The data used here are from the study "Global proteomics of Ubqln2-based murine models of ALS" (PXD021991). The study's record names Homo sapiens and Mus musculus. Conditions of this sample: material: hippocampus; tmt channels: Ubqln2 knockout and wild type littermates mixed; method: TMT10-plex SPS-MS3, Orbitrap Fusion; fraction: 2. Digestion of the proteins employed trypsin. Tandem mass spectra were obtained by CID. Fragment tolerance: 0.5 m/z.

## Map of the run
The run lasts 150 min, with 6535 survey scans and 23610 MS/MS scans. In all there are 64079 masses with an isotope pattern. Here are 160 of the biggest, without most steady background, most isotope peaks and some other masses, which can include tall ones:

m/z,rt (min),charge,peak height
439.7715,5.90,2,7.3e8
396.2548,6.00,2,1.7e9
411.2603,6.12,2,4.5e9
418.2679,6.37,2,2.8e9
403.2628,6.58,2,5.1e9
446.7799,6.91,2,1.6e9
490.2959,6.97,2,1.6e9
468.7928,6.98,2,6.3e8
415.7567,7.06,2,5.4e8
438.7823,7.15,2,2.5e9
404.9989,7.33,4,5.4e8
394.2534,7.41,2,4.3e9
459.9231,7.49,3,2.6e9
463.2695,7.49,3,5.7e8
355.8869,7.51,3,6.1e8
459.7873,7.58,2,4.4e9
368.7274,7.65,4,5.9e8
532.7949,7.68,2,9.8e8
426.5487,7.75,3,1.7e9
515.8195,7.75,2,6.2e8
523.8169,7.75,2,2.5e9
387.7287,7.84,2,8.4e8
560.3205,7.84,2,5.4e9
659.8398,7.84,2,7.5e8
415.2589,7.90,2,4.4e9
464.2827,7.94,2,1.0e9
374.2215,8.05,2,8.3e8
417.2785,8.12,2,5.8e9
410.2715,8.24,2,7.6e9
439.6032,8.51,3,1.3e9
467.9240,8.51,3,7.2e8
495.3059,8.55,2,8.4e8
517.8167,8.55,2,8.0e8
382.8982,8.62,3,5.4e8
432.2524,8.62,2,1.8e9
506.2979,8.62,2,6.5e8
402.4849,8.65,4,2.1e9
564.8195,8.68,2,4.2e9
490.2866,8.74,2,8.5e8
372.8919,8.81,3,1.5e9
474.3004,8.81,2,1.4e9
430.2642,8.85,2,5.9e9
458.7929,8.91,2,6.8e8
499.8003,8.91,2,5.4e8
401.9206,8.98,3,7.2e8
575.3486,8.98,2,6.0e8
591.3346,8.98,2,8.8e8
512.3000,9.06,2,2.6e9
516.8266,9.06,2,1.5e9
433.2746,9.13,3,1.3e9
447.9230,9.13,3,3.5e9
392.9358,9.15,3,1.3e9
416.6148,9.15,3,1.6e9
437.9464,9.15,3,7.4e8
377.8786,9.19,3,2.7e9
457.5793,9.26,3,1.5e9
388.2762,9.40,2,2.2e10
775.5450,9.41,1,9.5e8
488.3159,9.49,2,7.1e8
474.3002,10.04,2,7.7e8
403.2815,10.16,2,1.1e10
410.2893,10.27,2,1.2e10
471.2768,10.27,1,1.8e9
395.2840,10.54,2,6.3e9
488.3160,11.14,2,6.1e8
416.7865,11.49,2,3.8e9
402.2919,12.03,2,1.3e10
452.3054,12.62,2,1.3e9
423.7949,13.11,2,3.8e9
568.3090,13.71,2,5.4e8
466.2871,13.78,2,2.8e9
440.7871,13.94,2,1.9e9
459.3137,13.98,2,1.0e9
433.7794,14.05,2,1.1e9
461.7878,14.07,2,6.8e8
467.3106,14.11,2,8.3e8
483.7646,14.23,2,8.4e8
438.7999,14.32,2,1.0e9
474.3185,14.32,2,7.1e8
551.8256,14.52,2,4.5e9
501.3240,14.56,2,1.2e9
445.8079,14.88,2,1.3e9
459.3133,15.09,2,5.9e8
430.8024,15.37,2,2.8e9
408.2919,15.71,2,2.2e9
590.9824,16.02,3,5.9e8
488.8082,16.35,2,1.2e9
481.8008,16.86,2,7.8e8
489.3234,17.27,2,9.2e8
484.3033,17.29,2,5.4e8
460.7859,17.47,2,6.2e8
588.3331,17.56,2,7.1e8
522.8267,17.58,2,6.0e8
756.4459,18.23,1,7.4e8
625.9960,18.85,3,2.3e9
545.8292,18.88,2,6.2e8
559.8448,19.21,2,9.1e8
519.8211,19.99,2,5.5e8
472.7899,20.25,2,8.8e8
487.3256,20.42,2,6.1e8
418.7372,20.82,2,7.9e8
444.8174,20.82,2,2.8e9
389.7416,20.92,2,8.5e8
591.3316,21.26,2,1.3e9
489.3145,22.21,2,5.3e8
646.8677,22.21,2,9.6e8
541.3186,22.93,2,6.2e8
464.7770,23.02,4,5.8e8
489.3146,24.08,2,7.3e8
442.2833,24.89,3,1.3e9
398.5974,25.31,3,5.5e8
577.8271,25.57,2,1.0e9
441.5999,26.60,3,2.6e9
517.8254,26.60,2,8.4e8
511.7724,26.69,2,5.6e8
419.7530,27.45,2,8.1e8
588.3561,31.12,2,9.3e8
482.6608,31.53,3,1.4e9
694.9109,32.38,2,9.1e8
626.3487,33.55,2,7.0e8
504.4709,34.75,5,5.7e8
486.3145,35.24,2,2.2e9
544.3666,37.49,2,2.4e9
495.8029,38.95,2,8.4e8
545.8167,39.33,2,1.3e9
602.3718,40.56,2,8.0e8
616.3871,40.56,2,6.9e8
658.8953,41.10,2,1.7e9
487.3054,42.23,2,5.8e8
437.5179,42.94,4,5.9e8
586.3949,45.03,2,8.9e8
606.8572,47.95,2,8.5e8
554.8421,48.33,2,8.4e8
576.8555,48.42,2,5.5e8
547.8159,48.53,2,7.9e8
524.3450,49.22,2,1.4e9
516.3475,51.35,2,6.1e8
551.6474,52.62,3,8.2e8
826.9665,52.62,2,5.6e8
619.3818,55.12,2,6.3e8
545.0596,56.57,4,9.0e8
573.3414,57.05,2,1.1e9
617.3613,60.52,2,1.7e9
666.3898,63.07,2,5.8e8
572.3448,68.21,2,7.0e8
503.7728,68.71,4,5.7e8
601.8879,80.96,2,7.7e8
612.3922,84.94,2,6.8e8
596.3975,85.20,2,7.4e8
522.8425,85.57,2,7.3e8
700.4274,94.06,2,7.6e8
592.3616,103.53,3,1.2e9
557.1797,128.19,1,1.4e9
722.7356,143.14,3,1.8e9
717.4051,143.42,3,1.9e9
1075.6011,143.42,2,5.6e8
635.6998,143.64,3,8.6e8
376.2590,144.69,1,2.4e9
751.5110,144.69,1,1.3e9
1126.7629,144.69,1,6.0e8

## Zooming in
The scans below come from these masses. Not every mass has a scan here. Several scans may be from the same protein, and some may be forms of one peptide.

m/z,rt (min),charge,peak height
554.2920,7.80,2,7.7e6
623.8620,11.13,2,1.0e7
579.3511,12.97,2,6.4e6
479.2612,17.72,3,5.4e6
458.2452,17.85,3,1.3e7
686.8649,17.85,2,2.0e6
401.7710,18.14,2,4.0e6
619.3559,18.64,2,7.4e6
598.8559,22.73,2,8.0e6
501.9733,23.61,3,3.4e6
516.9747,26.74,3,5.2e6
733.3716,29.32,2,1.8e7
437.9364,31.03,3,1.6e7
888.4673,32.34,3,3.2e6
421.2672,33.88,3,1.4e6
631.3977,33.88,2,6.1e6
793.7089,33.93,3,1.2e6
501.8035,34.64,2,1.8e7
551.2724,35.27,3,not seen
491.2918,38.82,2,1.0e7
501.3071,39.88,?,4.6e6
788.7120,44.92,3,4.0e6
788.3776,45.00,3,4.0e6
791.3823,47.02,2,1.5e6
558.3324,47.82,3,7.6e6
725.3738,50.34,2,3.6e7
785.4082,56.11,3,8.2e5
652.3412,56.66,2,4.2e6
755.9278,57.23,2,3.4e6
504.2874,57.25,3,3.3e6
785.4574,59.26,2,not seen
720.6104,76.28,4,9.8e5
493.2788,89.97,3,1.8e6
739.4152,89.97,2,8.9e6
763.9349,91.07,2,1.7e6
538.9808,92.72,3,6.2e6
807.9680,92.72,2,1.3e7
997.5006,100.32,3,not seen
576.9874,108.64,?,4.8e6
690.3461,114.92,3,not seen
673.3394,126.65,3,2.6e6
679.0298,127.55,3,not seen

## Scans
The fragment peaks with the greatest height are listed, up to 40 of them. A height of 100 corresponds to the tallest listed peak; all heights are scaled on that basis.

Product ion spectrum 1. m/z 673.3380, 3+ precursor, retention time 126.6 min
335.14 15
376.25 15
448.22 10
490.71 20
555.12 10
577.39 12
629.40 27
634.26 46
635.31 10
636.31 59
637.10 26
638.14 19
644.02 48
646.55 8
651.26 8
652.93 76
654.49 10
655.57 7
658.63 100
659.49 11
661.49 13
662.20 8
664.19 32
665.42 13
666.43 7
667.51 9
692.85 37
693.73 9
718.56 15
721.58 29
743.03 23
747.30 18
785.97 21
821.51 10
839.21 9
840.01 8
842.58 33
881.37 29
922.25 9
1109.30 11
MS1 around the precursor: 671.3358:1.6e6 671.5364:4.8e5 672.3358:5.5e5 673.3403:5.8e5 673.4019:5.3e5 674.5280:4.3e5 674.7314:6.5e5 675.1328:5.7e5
Ions assigned: 335.14 = y2+; 448.22 = y3+; 490.71 = b6++; 555.12 = b7++; 577.39 = y4+; 634.26 = y5+; 635.31 = y5+ isotope; 636.31 = b8++; 692.85 = b9++; 721.58 = b10++; 747.30 = y6+; 785.97 = b11++; 842.58 = b12++; 881.37 = b5+
Rank 1: [TMT6plex]-YNC[Carbamidomethyl]TIVQYIGELC[Carbamidomethyl]R, probability 90%
Protein: Long-chain fatty acid transport protein 4 (Slc27a4, Q91VE0)

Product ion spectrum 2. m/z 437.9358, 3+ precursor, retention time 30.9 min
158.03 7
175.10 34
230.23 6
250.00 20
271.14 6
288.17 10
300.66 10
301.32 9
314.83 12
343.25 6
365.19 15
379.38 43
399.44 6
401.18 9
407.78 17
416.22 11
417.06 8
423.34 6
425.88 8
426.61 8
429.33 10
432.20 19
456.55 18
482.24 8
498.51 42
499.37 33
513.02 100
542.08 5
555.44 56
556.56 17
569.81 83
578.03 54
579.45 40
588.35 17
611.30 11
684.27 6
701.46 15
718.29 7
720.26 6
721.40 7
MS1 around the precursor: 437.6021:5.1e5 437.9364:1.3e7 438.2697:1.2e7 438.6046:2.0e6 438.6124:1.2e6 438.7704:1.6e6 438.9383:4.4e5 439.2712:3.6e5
Ions assigned: 158.03 = y1-NH3+; 175.10 = y1+; 250.00 = y4++ or b2++; 271.14 = y2-NH3+; 288.17 = y2+; 314.83 = b3++; 343.25 = b1+; 379.38 = b4++; 401.18 = y3+; 432.20 = precursor-H2O+++; 456.55 = b6++; 482.24 = b2-NH3+; 498.51 = y4+; 513.02 = b7++; 555.44 = y5+; 556.56 = y5+ isotope; 569.81 = b8++; 611.30 = b3-NH3+; 684.27 = y6+
Rank 1: [TMT6plex]-LREEGPIIR, probability 99%
Protein: Rho guanine nucleotide exchange factor 11 (Arhgef11, Q68FM7)

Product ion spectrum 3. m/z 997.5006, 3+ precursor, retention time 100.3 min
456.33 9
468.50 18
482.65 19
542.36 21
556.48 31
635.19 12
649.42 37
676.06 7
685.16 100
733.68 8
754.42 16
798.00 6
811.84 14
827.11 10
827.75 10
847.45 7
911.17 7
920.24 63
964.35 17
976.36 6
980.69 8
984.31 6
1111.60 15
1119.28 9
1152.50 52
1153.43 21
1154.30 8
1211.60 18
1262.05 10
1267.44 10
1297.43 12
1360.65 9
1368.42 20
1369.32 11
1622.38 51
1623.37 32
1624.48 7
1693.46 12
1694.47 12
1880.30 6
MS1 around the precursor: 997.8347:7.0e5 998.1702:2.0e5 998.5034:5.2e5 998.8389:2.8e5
Ions assigned: 456.33 = b2+; 482.65 = b6++; 556.48 = b7++ or a3+; 649.42 = b8++; 685.16 = b9++; 733.68 = b10++; 798.00 = b11++; 811.84 = y16++; 827.11 = b5+; 847.45 = y17++; 920.24 = b13++; 964.35 = b6+; 984.31 = y10+; 1111.60 = b7+; 1119.28 = b17++; 1152.50 = y12+; 1153.43 = y12+ isotope; 1211.60 = b20++; 1262.05 = b21++; 1267.44 = y13+; 1297.43 = b8+; 1360.65 = b23++; 1368.42 = b9+; 1369.32 = b9+ isotope; 1622.38 = y16+; 1623.37 = y16+ isotope; 1693.46 = y17+; 1694.47 = y17+ isotope
Rank 1: [TMT6plex]-LIQQDHFWAPEEDPATEGGATPVPR, probability 99%
Protein: Capping protein, Arp2/3 and myosin-I linker protein 2 (Carmil2, Q3V3V9)

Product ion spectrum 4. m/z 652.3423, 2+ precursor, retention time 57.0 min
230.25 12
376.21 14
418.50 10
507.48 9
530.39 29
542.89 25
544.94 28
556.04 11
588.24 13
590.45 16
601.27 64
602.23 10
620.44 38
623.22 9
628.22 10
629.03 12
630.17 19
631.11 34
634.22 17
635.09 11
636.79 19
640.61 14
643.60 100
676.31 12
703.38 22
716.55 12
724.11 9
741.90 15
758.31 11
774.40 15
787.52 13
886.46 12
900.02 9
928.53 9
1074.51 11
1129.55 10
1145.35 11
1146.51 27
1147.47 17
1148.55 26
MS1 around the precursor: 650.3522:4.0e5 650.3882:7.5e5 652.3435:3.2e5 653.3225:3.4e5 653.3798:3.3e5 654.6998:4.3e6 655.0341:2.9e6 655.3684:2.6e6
Ions assigned: 530.39 = b3+; 601.27 = b4+; 602.23 = b4+ isotope; 643.60 = precursor-H2O++; 703.38 = y6+; 774.40 = y7+; 886.46 = b7+; 1129.55 = b9+
Rank 1: [TMT6plex]-GGWAPTSWGR, probability 90%
Protein: Zinc finger SWIM domain-containing protein 8 (Zswim8, Q3UHH1)

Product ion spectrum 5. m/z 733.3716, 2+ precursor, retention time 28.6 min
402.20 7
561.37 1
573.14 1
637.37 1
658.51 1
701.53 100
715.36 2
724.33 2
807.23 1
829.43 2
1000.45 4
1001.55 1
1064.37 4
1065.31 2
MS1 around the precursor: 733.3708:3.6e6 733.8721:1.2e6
Ions assigned: 402.20 = y3+; 1064.37 = b8+; 1065.31 = b8+ isotope
Rank 1: [TMT6plex]-M[Oxidation]MEVAAADVQR, probability 55% or [TMT6plex]-MM[Oxidation]EVAAADVQR, probability 35%
Protein: Cytosolic non-specific dipeptidase (Cndp2, Q9D1A2)

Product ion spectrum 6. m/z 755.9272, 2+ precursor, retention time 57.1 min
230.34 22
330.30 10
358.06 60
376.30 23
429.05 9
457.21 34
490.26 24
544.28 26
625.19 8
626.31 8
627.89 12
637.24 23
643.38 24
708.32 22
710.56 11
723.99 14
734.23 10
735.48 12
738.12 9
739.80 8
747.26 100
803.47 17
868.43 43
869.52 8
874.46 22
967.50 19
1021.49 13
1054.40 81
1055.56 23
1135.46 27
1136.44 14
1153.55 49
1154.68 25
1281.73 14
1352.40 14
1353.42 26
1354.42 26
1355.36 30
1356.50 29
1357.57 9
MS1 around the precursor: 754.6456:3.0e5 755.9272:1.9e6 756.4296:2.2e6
Ions assigned: 330.30 = a1+; 358.06 = b1+; 376.30 = y1+; 457.21 = b2+; 490.26 = y2+; 544.28 = b3+; 625.19 = b4-H2O+; 626.31 = b4-NH3+; 637.24 = y3+; 643.38 = b4+; 708.32 = y4+; 747.26 = precursor-H2O++; 803.47 = b5+; 868.43 = y5+; 869.52 = y5+ isotope; 874.46 = b6+; 967.50 = y6+; 1021.49 = b7+; 1054.40 = y7+; 1055.56 = y7+ isotope; 1135.46 = b8+; 1136.44 = b8+ isotope; 1153.55 = y8+; 1154.68 = y8+ isotope
Rank 1: [TMT6plex]-QVSVC[Carbamidomethyl]AFNK[TMT6plex], probability 99%
Protein: Heat shock 70 kDa protein 4 (Hspa4, Q61316) (or a close relative)

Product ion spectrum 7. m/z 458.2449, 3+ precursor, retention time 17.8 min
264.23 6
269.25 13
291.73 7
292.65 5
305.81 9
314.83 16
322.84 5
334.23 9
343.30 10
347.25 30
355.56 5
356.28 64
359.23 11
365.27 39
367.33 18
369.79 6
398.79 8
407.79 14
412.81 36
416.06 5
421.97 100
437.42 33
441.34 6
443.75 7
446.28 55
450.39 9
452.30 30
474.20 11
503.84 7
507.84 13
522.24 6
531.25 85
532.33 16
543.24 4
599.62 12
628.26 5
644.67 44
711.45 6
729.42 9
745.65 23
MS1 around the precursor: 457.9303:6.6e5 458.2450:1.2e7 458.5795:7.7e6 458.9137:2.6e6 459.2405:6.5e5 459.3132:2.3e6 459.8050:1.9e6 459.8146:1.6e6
Ions assigned: 264.23 = b2++; 314.83 = b3++; 322.84 = y6++; 359.23 = y3+; 365.27 = b4++; 367.33 = b1+; 412.81 = b5-H2O++; 421.97 = b5++; 441.34 = b6-H2O++; 450.39 = b6++; 452.30 = precursor-H2O+++; 474.20 = y4+; 503.84 = y9++; 507.84 = b7++; 531.25 = y5+; 532.33 = y5+ isotope; 543.24 = b8++; 628.26 = b3+; 644.67 = y6+; 711.45 = b4-H2O+; 729.42 = b4+; 745.65 = y7+
Rank 1: [TMT6plex]-HC[Carbamidomethyl]TTLGDALR, probability 99%
Protein: Phospholipid-transporting ATPase IA (Atp8a1, P70704)

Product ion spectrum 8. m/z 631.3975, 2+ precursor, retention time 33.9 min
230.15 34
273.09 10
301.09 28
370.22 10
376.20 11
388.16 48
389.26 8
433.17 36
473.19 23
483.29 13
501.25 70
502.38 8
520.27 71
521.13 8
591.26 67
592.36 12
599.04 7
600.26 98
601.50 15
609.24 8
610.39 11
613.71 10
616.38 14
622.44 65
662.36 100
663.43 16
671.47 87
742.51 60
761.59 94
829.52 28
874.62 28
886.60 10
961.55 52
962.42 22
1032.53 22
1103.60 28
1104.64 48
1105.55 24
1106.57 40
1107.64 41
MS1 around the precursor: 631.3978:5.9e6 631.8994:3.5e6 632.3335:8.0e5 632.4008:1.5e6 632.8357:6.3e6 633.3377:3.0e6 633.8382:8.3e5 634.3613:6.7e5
Ions assigned: 273.09 = a1+; 301.09 = b1+; 370.22 = b2-H2O+; 376.20 = y1+; 388.16 = b2+; 389.26 = b2+ isotope; 433.17 = y2+; 473.19 = a3+; 483.29 = b3-H2O+; 501.25 = b3+; 502.38 = b3+ isotope; 520.27 = y3+; 521.13 = y3+ isotope; 591.26 = y4+; 592.36 = y4+ isotope; 600.26 = b4+; 622.44 = precursor-H2O++; 662.36 = y5+; 663.43 = y5+ isotope; 671.47 = b5+; 742.51 = b6+; 761.59 = y6+; 829.52 = b7+; 874.62 = y7+; 886.60 = b8+; 961.55 = y8+; 962.42 = y8+ isotope
Rank 1: [TMT6plex]-ASIVAASGK[TMT6plex], probability 99%
Protein: G protein-regulated inducer of neurite outgrowth 3 (Gprin3, Q8BWS5)

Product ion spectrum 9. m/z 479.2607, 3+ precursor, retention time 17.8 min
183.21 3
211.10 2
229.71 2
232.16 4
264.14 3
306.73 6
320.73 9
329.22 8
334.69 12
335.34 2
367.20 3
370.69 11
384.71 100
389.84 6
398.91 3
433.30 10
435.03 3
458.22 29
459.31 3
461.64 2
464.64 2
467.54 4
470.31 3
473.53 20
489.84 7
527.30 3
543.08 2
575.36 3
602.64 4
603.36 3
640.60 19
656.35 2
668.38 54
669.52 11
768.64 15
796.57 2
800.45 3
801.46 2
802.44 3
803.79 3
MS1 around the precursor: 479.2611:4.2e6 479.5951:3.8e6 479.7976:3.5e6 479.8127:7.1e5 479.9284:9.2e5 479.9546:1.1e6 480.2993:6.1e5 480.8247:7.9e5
Ions assigned: 229.71 = y4++; 232.16 = y2+; 264.14 = b2++; 320.73 = b3++; 334.69 = y6++; 367.20 = b1+; 384.71 = b4++; 398.91 = y7++; 433.30 = b5++; 458.22 = y4+; 459.31 = y4+ isotope; 473.53 = precursor-H2O+++; 489.84 = b6++; 527.30 = b2+; 668.38 = y6+; 669.52 = y6+ isotope; 796.57 = y7+
Rank 1: [TMT6plex]-HC[Carbamidomethyl]LQPLPEGR, probability 99%
Protein: Fibroblast growth factor receptor substrate 3 (Frs3, Q91WJ0)

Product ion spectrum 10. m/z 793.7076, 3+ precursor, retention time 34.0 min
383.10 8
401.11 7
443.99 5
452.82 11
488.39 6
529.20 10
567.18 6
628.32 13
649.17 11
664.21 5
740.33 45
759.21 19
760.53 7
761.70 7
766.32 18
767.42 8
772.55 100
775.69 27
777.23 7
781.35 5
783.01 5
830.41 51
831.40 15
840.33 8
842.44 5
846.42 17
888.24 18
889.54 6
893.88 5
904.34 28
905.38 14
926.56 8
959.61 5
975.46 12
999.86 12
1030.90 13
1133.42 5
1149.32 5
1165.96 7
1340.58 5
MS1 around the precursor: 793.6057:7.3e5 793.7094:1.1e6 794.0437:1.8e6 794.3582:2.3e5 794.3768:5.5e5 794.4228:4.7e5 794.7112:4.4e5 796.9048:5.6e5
Ions assigned: 452.82 = y8++; 488.39 = y9++; 529.20 = b3+; 628.32 = b4+; 766.32 = y15-H2O++; 775.69 = y15++; 830.41 = b6+ or b15++; 904.34 = y8+; 905.38 = y8+ isotope; 975.46 = y9+; 1030.90 = y20-H2O++; 1149.32 = y11+
Rank 1: [TMT6plex]-AIDVMAPSSESSAPSHSM[Oxidation]SSR, probability 75% or [TMT6plex]-AIDVM[Oxidation]APSSESSAPSHSMSSR, probability 15%
Protein: Isoform 2 of Disks large-associated protein 4 (Dlgap4, B1AZP2-2)

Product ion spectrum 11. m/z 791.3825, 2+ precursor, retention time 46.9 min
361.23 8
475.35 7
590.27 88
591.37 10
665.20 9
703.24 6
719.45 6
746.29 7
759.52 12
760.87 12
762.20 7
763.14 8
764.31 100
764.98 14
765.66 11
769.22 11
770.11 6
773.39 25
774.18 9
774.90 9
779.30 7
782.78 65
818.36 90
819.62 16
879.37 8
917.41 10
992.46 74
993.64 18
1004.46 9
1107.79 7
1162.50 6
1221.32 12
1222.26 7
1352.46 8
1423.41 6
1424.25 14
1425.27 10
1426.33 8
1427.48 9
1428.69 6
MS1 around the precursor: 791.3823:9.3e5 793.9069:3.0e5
Ions assigned: 361.23 = b1+; 475.35 = b2+; 590.27 = b3+; 591.37 = b3+ isotope; 665.20 = y6+; 703.24 = b4+; 746.29 = y7-H2O+; 764.31 = y7+; 782.78 = precursor-H2O++; 818.36 = b5+; 879.37 = y8+; 917.41 = b6+; 992.46 = y9+; 993.64 = y9+ isotope; 1004.46 = b7+; 1162.50 = b9+
Rank 1: [TMT6plex]-MNDIDVSGTMNR, probability 99%
Protein: Heat shock 70 kDa protein 4 (Hspa4, Q61316)

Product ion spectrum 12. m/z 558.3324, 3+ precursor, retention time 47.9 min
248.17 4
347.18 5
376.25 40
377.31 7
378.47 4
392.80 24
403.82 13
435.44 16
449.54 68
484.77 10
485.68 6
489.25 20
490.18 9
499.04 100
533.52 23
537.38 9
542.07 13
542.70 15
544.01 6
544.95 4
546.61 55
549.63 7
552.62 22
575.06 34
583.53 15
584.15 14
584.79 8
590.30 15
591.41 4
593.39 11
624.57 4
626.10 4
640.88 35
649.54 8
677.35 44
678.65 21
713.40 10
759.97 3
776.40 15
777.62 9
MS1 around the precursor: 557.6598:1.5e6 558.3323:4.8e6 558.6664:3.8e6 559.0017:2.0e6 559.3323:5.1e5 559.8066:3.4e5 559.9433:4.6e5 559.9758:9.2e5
Ions assigned: 376.25 = y1+; 377.31 = y1+ isotope; 392.80 = b5++; 449.54 = b6++; 489.25 = y2+; 499.04 = b7++; 542.70 = b8++; 552.62 = precursor-H2O+++; 590.30 = y3+; 591.41 = y3+ isotope; 649.54 = b10++; 677.35 = y4+; 776.40 = y5+
Rank 1: [TMT6plex]-VTHGC[Carbamidomethyl]IVSTIK[TMT6plex], probability 99%
Protein: Sarcolemmal membrane-associated protein (Slmap, Q3URD3)

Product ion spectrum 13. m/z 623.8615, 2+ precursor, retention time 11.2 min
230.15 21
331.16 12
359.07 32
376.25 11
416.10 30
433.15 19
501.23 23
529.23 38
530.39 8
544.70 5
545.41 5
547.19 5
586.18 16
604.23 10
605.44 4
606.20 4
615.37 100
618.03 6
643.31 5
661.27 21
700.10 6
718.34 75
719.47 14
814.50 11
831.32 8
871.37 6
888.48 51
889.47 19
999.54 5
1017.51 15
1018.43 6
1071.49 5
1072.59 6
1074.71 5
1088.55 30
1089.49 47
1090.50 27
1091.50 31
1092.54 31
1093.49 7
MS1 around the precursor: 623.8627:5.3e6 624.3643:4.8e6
Ions assigned: 331.16 = a1+ or y5++; 359.07 = b1+; 376.25 = y1+; 416.10 = b2+; 433.15 = y2+; 501.23 = a3+; 529.23 = b3+; 530.39 = b3+ isotope; 547.19 = y3+; 586.18 = b4+; 604.23 = y4+; 661.27 = y5+; 718.34 = y6+; 719.47 = y6+ isotope; 814.50 = b7+ or y7-NH3+; 831.32 = y7+; 888.48 = y8+; 889.47 = y8+ isotope
Rank 1: [TMT6plex]-EGIGGGNGK[TMT6plex], probability 99%
Protein: ATP-dependent RNA helicase DDX42 (Ddx42, Q810A7)

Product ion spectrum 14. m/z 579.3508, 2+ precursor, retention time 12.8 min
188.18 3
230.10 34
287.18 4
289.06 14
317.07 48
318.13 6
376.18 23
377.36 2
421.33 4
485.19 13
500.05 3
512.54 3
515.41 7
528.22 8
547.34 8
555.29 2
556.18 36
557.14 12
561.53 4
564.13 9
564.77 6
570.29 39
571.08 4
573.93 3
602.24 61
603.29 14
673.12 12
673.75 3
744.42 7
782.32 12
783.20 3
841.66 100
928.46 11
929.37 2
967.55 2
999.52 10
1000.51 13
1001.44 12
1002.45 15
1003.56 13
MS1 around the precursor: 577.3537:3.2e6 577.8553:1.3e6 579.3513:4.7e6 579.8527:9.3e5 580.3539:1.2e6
Ions assigned: 289.06 = a1+; 317.07 = b1+; 376.18 = y1+; 377.36 = y1+ isotope; 421.33 = y6++; 485.19 = b3+; 528.22 = a4+; 556.18 = b4+; 557.14 = b4+ isotope; 570.29 = precursor-H2O++; 602.24 = y3+; 603.29 = y3+ isotope; 673.12 = y4+; 744.42 = y5+; 782.32 = b6+; 783.20 = b6+ isotope
Rank 1: [TMT6plex]-SPAAPEK[TMT6plex], probability 95%
Protein: Cytosolic endo-beta-N-acetylglucosaminidase (Engase, Q8BX80)

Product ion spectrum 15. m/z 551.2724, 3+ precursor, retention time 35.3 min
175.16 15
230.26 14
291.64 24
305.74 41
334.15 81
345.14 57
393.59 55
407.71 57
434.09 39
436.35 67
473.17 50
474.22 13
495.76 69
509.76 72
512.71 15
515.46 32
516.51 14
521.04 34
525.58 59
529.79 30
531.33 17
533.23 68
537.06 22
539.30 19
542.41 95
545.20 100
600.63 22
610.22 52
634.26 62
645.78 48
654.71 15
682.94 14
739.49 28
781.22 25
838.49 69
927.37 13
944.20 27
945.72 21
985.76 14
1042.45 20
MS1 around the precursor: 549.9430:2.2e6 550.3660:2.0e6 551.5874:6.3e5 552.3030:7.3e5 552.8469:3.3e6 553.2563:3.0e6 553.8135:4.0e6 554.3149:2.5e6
Ions assigned: 175.16 = y1+; 305.74 = b3++; 334.15 = b4++; 345.14 = b1+; 407.71 = b5++; 434.09 = y4+; 436.35 = b6++; 473.17 = b2+; 474.22 = b2+ isotope; 509.76 = b7++; 512.71 = y10-H2O++; 533.23 = y5+; 545.20 = precursor-H2O+++; 610.22 = b3+; 634.26 = y6+; 654.71 = y12++; 739.49 = b12++; 781.22 = y7+; 838.49 = y8+; 1042.45 = y10+
Rank 1: [TMT6plex]-DQHGFGFTVSGDR, probability 99%
Protein: Rho guanine nucleotide exchange factor 11 (Arhgef11, Q68FM7)

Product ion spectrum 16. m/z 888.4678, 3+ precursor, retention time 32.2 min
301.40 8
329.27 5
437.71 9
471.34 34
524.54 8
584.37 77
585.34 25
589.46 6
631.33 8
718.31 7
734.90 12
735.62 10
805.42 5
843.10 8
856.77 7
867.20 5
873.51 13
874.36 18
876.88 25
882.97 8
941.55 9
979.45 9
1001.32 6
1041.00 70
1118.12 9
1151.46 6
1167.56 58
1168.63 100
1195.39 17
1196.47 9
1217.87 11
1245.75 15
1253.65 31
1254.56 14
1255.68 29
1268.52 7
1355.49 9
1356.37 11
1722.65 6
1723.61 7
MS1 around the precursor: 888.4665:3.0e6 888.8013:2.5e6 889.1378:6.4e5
Ions assigned: 329.27 = b1+; 471.34 = y6++; 584.37 = y5+; 585.34 = y5+ isotope; 589.46 = b11-H2O++; 631.33 = b5+; 718.31 = b6+; 734.90 = y11++; 805.42 = b7+; 843.10 = y13++; 874.36 = b8-H2O+; 941.55 = y6+; 979.45 = b9+; 1041.00 = b17++; 1167.56 = y8+; 1195.39 = b11+; 1196.47 = b11+ isotope; 1268.52 = y9+; 1355.49 = y10+; 1722.65 = b16+; 1723.61 = b16+ isotope
Rank 1: [TMT6plex]-VTGGSSSSSSELSTPEK[TMT6plex]PPSQR, probability 99%
Protein: Isoform 2 of Hamartin (Tsc1, Q9EP53-2) (or a close relative)

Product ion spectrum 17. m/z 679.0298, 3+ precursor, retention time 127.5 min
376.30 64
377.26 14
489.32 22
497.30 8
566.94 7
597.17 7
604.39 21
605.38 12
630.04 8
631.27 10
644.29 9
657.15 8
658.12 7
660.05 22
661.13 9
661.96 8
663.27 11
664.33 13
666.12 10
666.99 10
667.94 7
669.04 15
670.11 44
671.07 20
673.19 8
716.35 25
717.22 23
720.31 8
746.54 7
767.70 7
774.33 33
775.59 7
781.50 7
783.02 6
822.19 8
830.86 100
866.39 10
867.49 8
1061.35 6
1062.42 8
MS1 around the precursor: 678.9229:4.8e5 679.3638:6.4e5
Ions assigned: 376.30 = y1+; 377.26 = y1+ isotope; 489.32 = y2+; 566.94 = b11++; 604.39 = y3+; 631.27 = b12++; 660.05 = b13++; 663.27 = b6-H2O+; 664.33 = b6-NH3+; 669.04 = y11-H2O++; 673.19 = precursor-H2O+++; 716.35 = b14++; 774.33 = y5+; 830.86 = b16++; 1061.35 = b10+
Rank 1: NGYSC[Carbamidomethyl]VPVALAEGLDIK[TMT6plex], probability 90%
Protein: Lysine-specific histone demethylase 1A (Kdm1a, Q6ZQ88)

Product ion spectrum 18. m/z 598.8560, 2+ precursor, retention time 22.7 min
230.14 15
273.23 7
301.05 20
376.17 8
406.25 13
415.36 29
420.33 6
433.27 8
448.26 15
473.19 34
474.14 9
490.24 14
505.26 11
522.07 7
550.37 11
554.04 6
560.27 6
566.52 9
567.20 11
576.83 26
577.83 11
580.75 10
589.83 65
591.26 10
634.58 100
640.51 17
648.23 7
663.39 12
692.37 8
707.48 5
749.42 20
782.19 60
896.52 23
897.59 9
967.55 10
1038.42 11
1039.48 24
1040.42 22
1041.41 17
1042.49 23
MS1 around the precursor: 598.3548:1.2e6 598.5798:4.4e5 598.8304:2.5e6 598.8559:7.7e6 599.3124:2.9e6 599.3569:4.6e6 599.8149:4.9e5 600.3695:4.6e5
Ions assigned: 273.23 = a1+; 301.05 = b1+; 376.17 = y1+; 420.33 = a2+; 433.27 = y2+; 448.26 = b2+; 473.19 = y3-NH3+; 474.14 = y3-NH3+ isotope; 490.24 = y3+; 505.26 = b3+; 589.83 = precursor-H2O++; 591.26 = y4+; 692.37 = y5+; 707.48 = b5+; 749.42 = y6+; 896.52 = y7+; 897.59 = y7+ isotope
Rank 1: [TMT6plex]-AFGTTGGK[TMT6plex], probability 99%
Protein: Isoform 2 of Hamartin (Tsc1, Q9EP53-2) (or a close relative)

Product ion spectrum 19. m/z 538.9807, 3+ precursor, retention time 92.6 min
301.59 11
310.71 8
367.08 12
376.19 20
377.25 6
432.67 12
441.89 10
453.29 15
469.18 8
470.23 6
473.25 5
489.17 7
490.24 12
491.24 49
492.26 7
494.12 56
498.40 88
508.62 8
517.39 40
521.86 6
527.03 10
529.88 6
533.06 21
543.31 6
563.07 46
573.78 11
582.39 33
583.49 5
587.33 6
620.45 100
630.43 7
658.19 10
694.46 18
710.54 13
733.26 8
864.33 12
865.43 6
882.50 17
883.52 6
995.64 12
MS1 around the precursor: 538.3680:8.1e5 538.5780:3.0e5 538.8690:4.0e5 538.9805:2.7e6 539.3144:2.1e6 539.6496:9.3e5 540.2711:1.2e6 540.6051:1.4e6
Ions assigned: 310.71 = y3++; 376.19 = y1+; 377.25 = y1+ isotope; 432.67 = b9-H2O++; 441.89 = b9++; 453.29 = y6++; 469.18 = b4+; 473.25 = y2-H2O+; 491.24 = y2+; 492.26 = y2+ isotope; 498.40 = b10++; 517.39 = y8++; 533.06 = precursor-H2O+++; 563.07 = b11++; 573.78 = y9++; 582.39 = b5+; 583.49 = b5+ isotope; 620.45 = y3+ or b12++; 630.43 = y10++; 694.46 = y11++; 710.54 = b7+; 733.26 = y4+; 882.50 = b9+; 883.52 = b9+ isotope; 995.64 = b10+
Rank 1: NLQLLGATAIEDK[TMT6plex], probability 99%
Protein: Phospholipid-transporting ATPase IA (Atp8a1, P70704) (or a close relative)

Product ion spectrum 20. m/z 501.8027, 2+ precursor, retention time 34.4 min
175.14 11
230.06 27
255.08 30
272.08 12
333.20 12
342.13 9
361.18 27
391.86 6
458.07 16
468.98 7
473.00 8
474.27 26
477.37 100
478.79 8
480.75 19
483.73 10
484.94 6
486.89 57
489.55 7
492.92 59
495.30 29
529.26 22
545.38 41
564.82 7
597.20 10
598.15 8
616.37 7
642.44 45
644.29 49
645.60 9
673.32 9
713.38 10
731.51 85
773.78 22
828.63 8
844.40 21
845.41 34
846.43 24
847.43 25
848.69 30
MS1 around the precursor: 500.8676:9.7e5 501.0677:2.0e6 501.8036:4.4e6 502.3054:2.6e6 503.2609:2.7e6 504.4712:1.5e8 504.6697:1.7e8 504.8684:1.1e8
Ions assigned: 175.14 = y1+; 272.08 = y2+; 333.20 = a1+; 342.13 = y3-NH3+; 361.18 = b1+; 458.07 = y4+; 474.27 = b2+; 492.92 = precursor-H2O++; 529.26 = y5+; 545.38 = b3+; 616.37 = a4+; 642.44 = y6+; 644.29 = b4+; 713.38 = b5-H2O+; 731.51 = b5+; 828.63 = b6+
Rank 1: [TMT6plex]-MLAVSPR, probability 99%
Protein: Inactive phospholipase C-like protein 2 (Plcl2, Q8K394)

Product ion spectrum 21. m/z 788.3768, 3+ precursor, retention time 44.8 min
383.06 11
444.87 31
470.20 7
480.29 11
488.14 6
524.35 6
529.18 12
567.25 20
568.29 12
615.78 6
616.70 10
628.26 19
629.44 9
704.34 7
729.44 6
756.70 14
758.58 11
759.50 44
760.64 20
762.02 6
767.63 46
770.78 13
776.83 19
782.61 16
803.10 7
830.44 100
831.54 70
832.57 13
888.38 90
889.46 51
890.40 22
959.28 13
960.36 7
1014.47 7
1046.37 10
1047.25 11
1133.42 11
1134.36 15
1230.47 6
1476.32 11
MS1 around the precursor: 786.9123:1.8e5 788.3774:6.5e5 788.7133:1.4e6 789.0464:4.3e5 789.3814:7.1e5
Ions assigned: 444.87 = y8++; 480.29 = y4+; 529.18 = b3+; 567.25 = y5+; 615.78 = b10++; 628.26 = b4+; 629.44 = b4+ isotope; 704.34 = y6+; 729.44 = b13-H2O++; 758.58 = y15-H2O++; 759.50 = b5+; 760.64 = b5+ isotope; 767.63 = y15++; 782.61 = precursor-H2O+++; 803.10 = y16++; 830.44 = b6+ or b15++; 888.38 = y8+; 889.46 = y8+ isotope; 959.28 = y9+; 960.36 = y9+ isotope; 1014.47 = b8+; 1046.37 = y10+; 1133.42 = y11+; 1230.47 = b10+
Rank 1: [TMT6plex]-AIDVMAPSSESSAPSHSMSSR, probability 99%
Protein: Isoform 2 of Disks large-associated protein 4 (Dlgap4, B1AZP2-2)

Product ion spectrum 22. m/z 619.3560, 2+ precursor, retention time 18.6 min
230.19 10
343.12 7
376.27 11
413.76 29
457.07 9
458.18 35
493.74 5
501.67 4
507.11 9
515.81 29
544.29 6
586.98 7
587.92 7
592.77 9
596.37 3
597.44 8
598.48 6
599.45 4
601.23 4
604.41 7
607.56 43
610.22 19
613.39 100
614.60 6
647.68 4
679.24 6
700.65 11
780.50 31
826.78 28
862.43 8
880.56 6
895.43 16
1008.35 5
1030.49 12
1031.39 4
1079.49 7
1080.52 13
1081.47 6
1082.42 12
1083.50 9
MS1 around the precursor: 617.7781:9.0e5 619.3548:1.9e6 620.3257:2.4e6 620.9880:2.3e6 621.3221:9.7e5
Ions assigned: 343.12 = b1+; 376.27 = y1+; 458.18 = b2+; 610.22 = precursor-H2O++; 679.24 = y4+; 780.50 = y5+; 862.43 = b6+; 895.43 = y6+
Rank 1: [TMT6plex]-LDTSSEK[TMT6plex], probability 98%
Protein: Genetic suppressor element 1 (Gse1, Q3U3C9) (or a close relative)

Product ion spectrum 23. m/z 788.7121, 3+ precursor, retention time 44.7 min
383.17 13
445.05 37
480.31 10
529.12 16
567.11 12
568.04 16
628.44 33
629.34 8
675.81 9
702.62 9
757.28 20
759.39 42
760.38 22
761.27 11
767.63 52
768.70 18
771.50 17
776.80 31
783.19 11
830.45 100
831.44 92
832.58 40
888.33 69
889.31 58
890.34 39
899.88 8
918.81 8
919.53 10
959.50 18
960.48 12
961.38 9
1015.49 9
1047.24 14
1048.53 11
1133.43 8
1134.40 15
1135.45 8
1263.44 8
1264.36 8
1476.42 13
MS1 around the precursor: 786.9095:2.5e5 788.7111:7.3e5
Ions assigned: 480.31 = y4+ or y9++; 529.12 = b3+; 567.11 = y5+ or y11++; 628.44 = b4+; 629.34 = b4+ isotope; 702.62 = b12++; 759.39 = b5+; 760.38 = b5+ isotope; 767.63 = y15++; 830.45 = b6+ or b15++; 888.33 = y8+; 959.50 = y9+; 960.48 = y9+ isotope; 1133.43 = y11+
Rank 1: [TMT6plex]-AIDVMAPSSESSAPSHSMSSR isolated at M+1, probability 90%
Protein: Isoform 2 of Disks large-associated protein 4 (Dlgap4, B1AZP2-2)

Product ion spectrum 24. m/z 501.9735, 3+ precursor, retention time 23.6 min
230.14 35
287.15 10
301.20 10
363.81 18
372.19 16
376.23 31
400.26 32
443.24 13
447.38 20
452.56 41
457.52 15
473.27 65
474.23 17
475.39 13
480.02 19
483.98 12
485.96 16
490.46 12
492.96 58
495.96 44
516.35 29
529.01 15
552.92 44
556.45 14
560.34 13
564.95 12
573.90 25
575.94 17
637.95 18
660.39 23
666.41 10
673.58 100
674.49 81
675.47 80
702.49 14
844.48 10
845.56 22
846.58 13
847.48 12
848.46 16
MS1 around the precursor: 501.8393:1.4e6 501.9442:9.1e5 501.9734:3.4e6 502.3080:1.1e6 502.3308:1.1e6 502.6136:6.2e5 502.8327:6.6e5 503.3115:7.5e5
Ions assigned: 287.15 = b1+; 372.19 = a2+; 376.23 = y1+; 400.26 = b2+; 473.27 = y2+; 474.23 = y2+ isotope; 495.96 = precursor-H2O+++; 516.35 = b7++; 552.92 = y7++; 564.95 = b8++; 660.39 = b4+; 844.48 = y5+
Rank 1: [TMT6plex]-GIPYSQRPK[TMT6plex], probability 99%
Protein: Plexin-A3 (Plxna3, P70208)

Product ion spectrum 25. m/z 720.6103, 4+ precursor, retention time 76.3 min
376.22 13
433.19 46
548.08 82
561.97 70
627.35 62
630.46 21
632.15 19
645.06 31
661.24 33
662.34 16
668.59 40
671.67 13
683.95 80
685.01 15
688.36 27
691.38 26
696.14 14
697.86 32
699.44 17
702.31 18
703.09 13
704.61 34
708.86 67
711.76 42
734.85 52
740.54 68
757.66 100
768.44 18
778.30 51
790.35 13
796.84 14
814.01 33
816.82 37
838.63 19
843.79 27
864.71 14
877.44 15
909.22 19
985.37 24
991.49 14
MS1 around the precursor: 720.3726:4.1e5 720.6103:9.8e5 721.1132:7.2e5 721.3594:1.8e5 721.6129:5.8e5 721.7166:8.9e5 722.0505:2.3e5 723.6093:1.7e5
Ions assigned: 376.22 = y1+; 433.19 = y2+; 548.08 = y3+; 627.35 = b9++; 630.46 = b14+++; 661.24 = y4+; 662.34 = y4+ isotope; 668.59 = b15+++; 683.95 = b10++; 708.86 = y10++; 757.66 = y11++; 778.30 = b18+++; 790.35 = y5+; 796.84 = b12++; 814.01 = y12++; 864.71 = b13++; 877.44 = y6+; 985.37 = b7+; 991.49 = y7+
Rank 1: [TMT6plex]-LQNGDLDHMIPQHC[Carbamidomethyl]NSELDGK[TMT6plex], probability 99%
Protein: Metal cation symporter ZIP14 (Slc39a14, Q75N73)

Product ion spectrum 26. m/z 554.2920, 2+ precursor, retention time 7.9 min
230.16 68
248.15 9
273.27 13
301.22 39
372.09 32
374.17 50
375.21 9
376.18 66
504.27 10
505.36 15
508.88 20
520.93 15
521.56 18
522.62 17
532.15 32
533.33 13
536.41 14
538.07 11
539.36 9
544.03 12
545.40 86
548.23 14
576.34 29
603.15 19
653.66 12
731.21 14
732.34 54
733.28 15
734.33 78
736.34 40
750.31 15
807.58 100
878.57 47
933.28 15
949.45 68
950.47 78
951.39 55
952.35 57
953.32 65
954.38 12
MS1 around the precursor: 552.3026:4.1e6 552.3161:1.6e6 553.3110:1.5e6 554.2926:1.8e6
Ions assigned: 374.17 = y3+; 375.21 = y3+ isotope; 545.40 = precursor-H2O++; 731.21 = y6+; 734.33 = b4+; 933.28 = b6+
Rank 1: [TMT6plex]-FNQDAQR, probability 85%
Protein: SANT and BTB domain regulator of class switch recombination (Sanbr, Q68FF0)

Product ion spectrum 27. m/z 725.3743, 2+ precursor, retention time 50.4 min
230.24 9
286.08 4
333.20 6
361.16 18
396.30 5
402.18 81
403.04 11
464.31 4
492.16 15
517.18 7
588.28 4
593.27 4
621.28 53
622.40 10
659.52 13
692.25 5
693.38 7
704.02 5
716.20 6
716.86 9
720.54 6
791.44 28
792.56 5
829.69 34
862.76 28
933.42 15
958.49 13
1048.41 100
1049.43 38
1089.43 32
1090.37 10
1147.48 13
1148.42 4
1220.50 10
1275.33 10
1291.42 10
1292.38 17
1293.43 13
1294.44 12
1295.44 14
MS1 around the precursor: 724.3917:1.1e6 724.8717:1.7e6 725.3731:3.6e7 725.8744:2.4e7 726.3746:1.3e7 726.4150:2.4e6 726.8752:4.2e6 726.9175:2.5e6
Ions assigned: 286.08 = y2-NH3+; 333.20 = a1+; 361.16 = b1+; 402.18 = y3+; 403.04 = y3+ isotope; 464.31 = a2+; 492.16 = b2+; 517.18 = y4+; 588.28 = y5+; 593.27 = a3+; 621.28 = b3+; 622.40 = b3+ isotope; 692.25 = a4+; 716.20 = precursor-H2O++; 791.44 = b5+; 792.56 = b5+ isotope; 933.42 = b7+; 958.49 = y9+; 1048.41 = b8+; 1049.43 = b8+ isotope; 1089.43 = y10+; 1090.37 = y10+ isotope; 1147.48 = b9+; 1148.42 = b9+ isotope
Rank 1: [TMT6plex]-MMEVAAADVQR, probability 99%
Protein: Cytosolic non-specific dipeptidase (Cndp2, Q9D1A2)

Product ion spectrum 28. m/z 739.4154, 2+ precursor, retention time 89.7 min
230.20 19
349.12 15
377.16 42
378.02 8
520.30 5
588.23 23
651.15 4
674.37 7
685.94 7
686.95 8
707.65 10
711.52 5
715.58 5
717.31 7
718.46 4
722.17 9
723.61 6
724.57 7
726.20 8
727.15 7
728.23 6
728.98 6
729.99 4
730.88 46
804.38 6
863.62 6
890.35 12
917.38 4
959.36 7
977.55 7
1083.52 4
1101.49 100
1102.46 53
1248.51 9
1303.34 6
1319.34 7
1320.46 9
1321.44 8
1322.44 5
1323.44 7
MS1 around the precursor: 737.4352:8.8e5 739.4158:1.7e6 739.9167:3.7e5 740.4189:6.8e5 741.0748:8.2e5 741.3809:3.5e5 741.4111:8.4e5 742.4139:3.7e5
Ions assigned: 349.12 = a1+; 377.16 = b1+; 378.02 = b1+ isotope; 588.23 = y5+; 674.37 = b4+; 717.31 = y6+; 718.46 = y6+ isotope; 730.88 = precursor-H2O++; 804.38 = y7+; 890.35 = b6+; 917.38 = y8+; 959.36 = b7-H2O+; 977.55 = b7+; 1083.52 = y10-H2O+; 1101.49 = y10+; 1102.46 = y10+ isotope
Rank 1: [TMT6plex]-FPSISESLVNR, probability 99%
Protein: Rho guanine nucleotide exchange factor 11 (Arhgef11, Q68FM7)

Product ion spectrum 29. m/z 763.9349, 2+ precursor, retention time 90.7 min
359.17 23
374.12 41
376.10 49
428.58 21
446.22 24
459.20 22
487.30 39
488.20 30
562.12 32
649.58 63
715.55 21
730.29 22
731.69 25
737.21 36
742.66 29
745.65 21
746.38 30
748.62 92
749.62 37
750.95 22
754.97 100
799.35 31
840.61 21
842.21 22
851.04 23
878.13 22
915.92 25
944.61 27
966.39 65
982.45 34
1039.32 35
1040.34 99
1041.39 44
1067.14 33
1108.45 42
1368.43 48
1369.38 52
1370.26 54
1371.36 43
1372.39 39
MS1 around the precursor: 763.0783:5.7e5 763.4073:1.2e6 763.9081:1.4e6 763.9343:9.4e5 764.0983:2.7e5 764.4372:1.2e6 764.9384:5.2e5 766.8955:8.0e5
Ions assigned: 359.17 = b1+; 376.10 = y1+; 446.22 = b2+; 562.12 = y2+; 649.58 = y3+; 730.29 = y4-H2O+; 748.62 = y4+; 749.62 = y4+ isotope; 754.97 = precursor-H2O++; 982.45 = y6+
Rank 1: [TMT6plex]-ESVSFVSWK[TMT6plex], probability 99%
Protein: Isoform 3 of Interleukin-1 receptor accessory protein (Il1rap, Q61730-3) (or a close relative)

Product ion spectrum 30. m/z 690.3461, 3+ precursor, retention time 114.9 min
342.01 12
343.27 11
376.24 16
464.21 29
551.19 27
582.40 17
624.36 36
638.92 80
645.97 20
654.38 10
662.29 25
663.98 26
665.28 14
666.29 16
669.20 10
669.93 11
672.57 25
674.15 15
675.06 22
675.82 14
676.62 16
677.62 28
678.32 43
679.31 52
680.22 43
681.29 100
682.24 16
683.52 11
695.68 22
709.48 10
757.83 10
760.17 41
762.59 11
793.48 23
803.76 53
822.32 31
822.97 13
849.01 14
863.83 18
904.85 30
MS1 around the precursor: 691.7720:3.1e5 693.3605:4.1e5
Ions assigned: 343.27 = b1+; 464.21 = y4+; 551.19 = y5+; 582.40 = b9++; 624.36 = y11++; 638.92 = b10++; 662.29 = y6-H2O+; 695.68 = b11++; 760.17 = b12++; 793.48 = y7+; 803.76 = b13++; 822.32 = b6+; 863.83 = y16++; 904.85 = b15++
Rank 1: [TMT6plex]-LSTGSFPEDLLESDSSR, probability 90%
Protein: Rho guanine nucleotide exchange factor 11 (Arhgef11, Q68FM7)

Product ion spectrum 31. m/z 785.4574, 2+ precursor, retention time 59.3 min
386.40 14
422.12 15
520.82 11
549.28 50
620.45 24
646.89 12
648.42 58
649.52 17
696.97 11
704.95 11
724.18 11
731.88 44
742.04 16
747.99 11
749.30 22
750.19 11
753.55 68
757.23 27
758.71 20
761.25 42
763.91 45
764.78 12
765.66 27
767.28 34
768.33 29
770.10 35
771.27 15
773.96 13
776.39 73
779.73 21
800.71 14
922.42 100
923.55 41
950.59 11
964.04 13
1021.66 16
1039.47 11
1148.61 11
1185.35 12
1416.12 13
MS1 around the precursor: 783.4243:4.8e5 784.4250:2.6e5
Ions assigned: 386.40 = b2+; 549.28 = b3+; 620.45 = a4+; 648.42 = b4+; 649.52 = b4+ isotope; 776.39 = precursor-H2O++; 922.42 = y6+; 923.55 = y6+ isotope; 1021.66 = y7+
Rank 1: [TMT6plex]-GVYVPYTQGK[TMT6plex], probability 90%
Protein: Beta-secretase 1 (Bace1, P56818)

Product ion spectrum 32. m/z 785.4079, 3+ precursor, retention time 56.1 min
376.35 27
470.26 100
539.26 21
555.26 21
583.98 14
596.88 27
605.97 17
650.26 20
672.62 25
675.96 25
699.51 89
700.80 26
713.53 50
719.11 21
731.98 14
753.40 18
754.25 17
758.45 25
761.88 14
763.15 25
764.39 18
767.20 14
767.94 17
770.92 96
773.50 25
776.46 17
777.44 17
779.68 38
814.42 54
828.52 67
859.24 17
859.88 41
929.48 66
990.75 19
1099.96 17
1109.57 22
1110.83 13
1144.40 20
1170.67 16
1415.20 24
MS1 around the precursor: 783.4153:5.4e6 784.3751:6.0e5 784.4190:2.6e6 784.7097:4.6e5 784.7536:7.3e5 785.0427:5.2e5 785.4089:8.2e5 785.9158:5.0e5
Ions assigned: 376.35 = y1+; 470.26 = b6++; 539.26 = y2+; 555.26 = b8++; 596.88 = b9-H2O++; 605.97 = b9++; 699.51 = y3+; 713.53 = b11++; 761.88 = b12-H2O++; 770.92 = b12++; 779.68 = precursor-H2O+++; 814.42 = y4+; 828.52 = b13++; 929.48 = y5+; 1109.57 = b8+; 1144.40 = y7+
Rank 1: [TMT6plex]-LRPVEDVATSQDDC[Carbamidomethyl]YK[TMT6plex], probability 99%
Protein: Beta-secretase 1 (Bace1, P56818)

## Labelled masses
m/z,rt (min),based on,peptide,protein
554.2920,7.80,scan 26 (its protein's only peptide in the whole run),[TMT6plex]-FNQDAQR,Sanbr (rests on one peptide)
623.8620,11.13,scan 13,[TMT6plex]-EGIGGGNGK[TMT6plex],Ddx42
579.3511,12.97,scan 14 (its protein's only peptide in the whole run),[TMT6plex]-SPAAPEK[TMT6plex],Engase (rests on one peptide)
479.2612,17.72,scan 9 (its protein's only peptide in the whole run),[TMT6plex]-HC[Carbamidomethyl]LQPLPEGR,Frs3 (rests on one peptide)
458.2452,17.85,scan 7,[TMT6plex]-HC[Carbamidomethyl]TTLGDALR,Atp8a1
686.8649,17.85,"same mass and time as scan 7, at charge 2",[TMT6plex]-HC[Carbamidomethyl]TTLGDALR,Atp8a1
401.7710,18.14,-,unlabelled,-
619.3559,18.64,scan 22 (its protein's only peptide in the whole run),[TMT6plex]-LDTSSEK[TMT6plex],Gse1 (or a close relative) (rests on one peptide)
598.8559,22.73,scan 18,[TMT6plex]-AFGTTGGK[TMT6plex],Tsc1 (or a close relative)
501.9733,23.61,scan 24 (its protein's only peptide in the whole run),[TMT6plex]-GIPYSQRPK[TMT6plex],Plxna3 (rests on one peptide)
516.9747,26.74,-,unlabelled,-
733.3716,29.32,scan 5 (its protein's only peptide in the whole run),[TMT6plex]-M[Oxidation]MEVAAADVQR (site uncertain),Cndp2 (rests on one peptide)
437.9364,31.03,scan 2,[TMT6plex]-LREEGPIIR,Arhgef11
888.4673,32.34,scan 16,[TMT6plex]-VTGGSSSSSSELSTPEK[TMT6plex]PPSQR,Tsc1 (or a close relative)
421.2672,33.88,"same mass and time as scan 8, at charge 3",[TMT6plex]-ASIVAASGK[TMT6plex],Gprin3
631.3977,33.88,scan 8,[TMT6plex]-ASIVAASGK[TMT6plex],Gprin3
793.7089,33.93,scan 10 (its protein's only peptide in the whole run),[TMT6plex]-AIDVMAPSSESSAPSHSM[Oxidation]SSR (site uncertain),Dlgap4 (rests on one peptide)
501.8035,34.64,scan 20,[TMT6plex]-MLAVSPR,Plcl2
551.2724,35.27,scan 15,[TMT6plex]-DQHGFGFTVSGDR,Arhgef11
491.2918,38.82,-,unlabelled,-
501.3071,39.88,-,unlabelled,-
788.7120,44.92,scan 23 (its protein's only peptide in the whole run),[TMT6plex]-AIDVMAPSSESSAPSHSMSSR isolated at M+1,Dlgap4 (rests on one peptide)
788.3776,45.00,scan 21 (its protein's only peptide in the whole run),[TMT6plex]-AIDVMAPSSESSAPSHSMSSR,Dlgap4 (rests on one peptide)
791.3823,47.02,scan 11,[TMT6plex]-MNDIDVSGTMNR,Hspa4
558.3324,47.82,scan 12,[TMT6plex]-VTHGC[Carbamidomethyl]IVSTIK[TMT6plex],Slmap
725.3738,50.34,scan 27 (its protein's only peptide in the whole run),[TMT6plex]-MMEVAAADVQR,Cndp2 (rests on one peptide)
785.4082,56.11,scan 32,[TMT6plex]-LRPVEDVATSQDDC[Carbamidomethyl]YK[TMT6plex],Bace1
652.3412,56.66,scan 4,[TMT6plex]-GGWAPTSWGR,Zswim8
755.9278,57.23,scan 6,[TMT6plex]-QVSVC[Carbamidomethyl]AFNK[TMT6plex],Hspa4 (or a close relative)
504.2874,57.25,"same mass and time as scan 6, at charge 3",[TMT6plex]-QVSVC[Carbamidomethyl]AFNK[TMT6plex],Hspa4 (or a close relative)
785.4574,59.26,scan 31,[TMT6plex]-GVYVPYTQGK[TMT6plex],Bace1
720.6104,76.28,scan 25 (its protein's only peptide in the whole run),[TMT6plex]-LQNGDLDHMIPQHC[Carbamidomethyl]NSELDGK[TMT6plex],Slc39a14 (rests on one peptide)
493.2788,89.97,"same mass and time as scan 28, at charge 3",[TMT6plex]-FPSISESLVNR,Arhgef11
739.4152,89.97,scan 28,[TMT6plex]-FPSISESLVNR,Arhgef11
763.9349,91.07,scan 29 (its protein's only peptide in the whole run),[TMT6plex]-ESVSFVSWK[TMT6plex],Il1rap (or a close relative) (rests on one peptide)
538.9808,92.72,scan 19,NLQLLGATAIEDK[TMT6plex],Atp8a1 (or a close relative)
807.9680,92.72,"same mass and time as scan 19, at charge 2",NLQLLGATAIEDK[TMT6plex],Atp8a1 (or a close relative)
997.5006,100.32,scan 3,[TMT6plex]-LIQQDHFWAPEEDPATEGGATPVPR,Carmil2
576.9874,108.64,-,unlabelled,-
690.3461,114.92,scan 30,[TMT6plex]-LSTGSFPEDLLESDSSR,Arhgef11
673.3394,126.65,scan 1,[TMT6plex]-YNC[Carbamidomethyl]TIVQYIGELC[Carbamidomethyl]R,Slc27a4
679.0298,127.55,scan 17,NGYSC[Carbamidomethyl]VPVALAEGLDIK[TMT6plex],Kdm1a

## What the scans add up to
- Scans 2, 15, 28 and 30: 4 peptides of Rho guanine nucleotide exchange factor 11 (Arhgef11, Q68FM7). These scans cover residues 53-65, 270-280, 618-634 and 829-837 of its 1552 residues.
- Scans 6 and 11: 2 peptides of Heat shock 70 kDa protein 4 (Hspa4, Q61316). These scans cover residues 209-217 and 292-303 of its 841 residues. 1 of the peptides could also come from a close relative.
- Scans 7 and 19: 2 peptides of Phospholipid-transporting ATPase IA (Atp8a1, P70704). These scans cover residues 650-662 and 726-735 of its 1164 residues. 1 of the peptides could also come from a close relative.
- Scans 16 and 18: 2 peptides of Isoform 2 of Hamartin (Tsc1, Q9EP53-2). These scans cover residues 376-383 and 1030-1051 of its 1160 residues. Each could also come from a close relative.
- Scans 31 and 32: 2 peptides of Beta-secretase 1 (Bace1, P56818). These scans cover residues 127-136 and 367-382 of its 501 residues.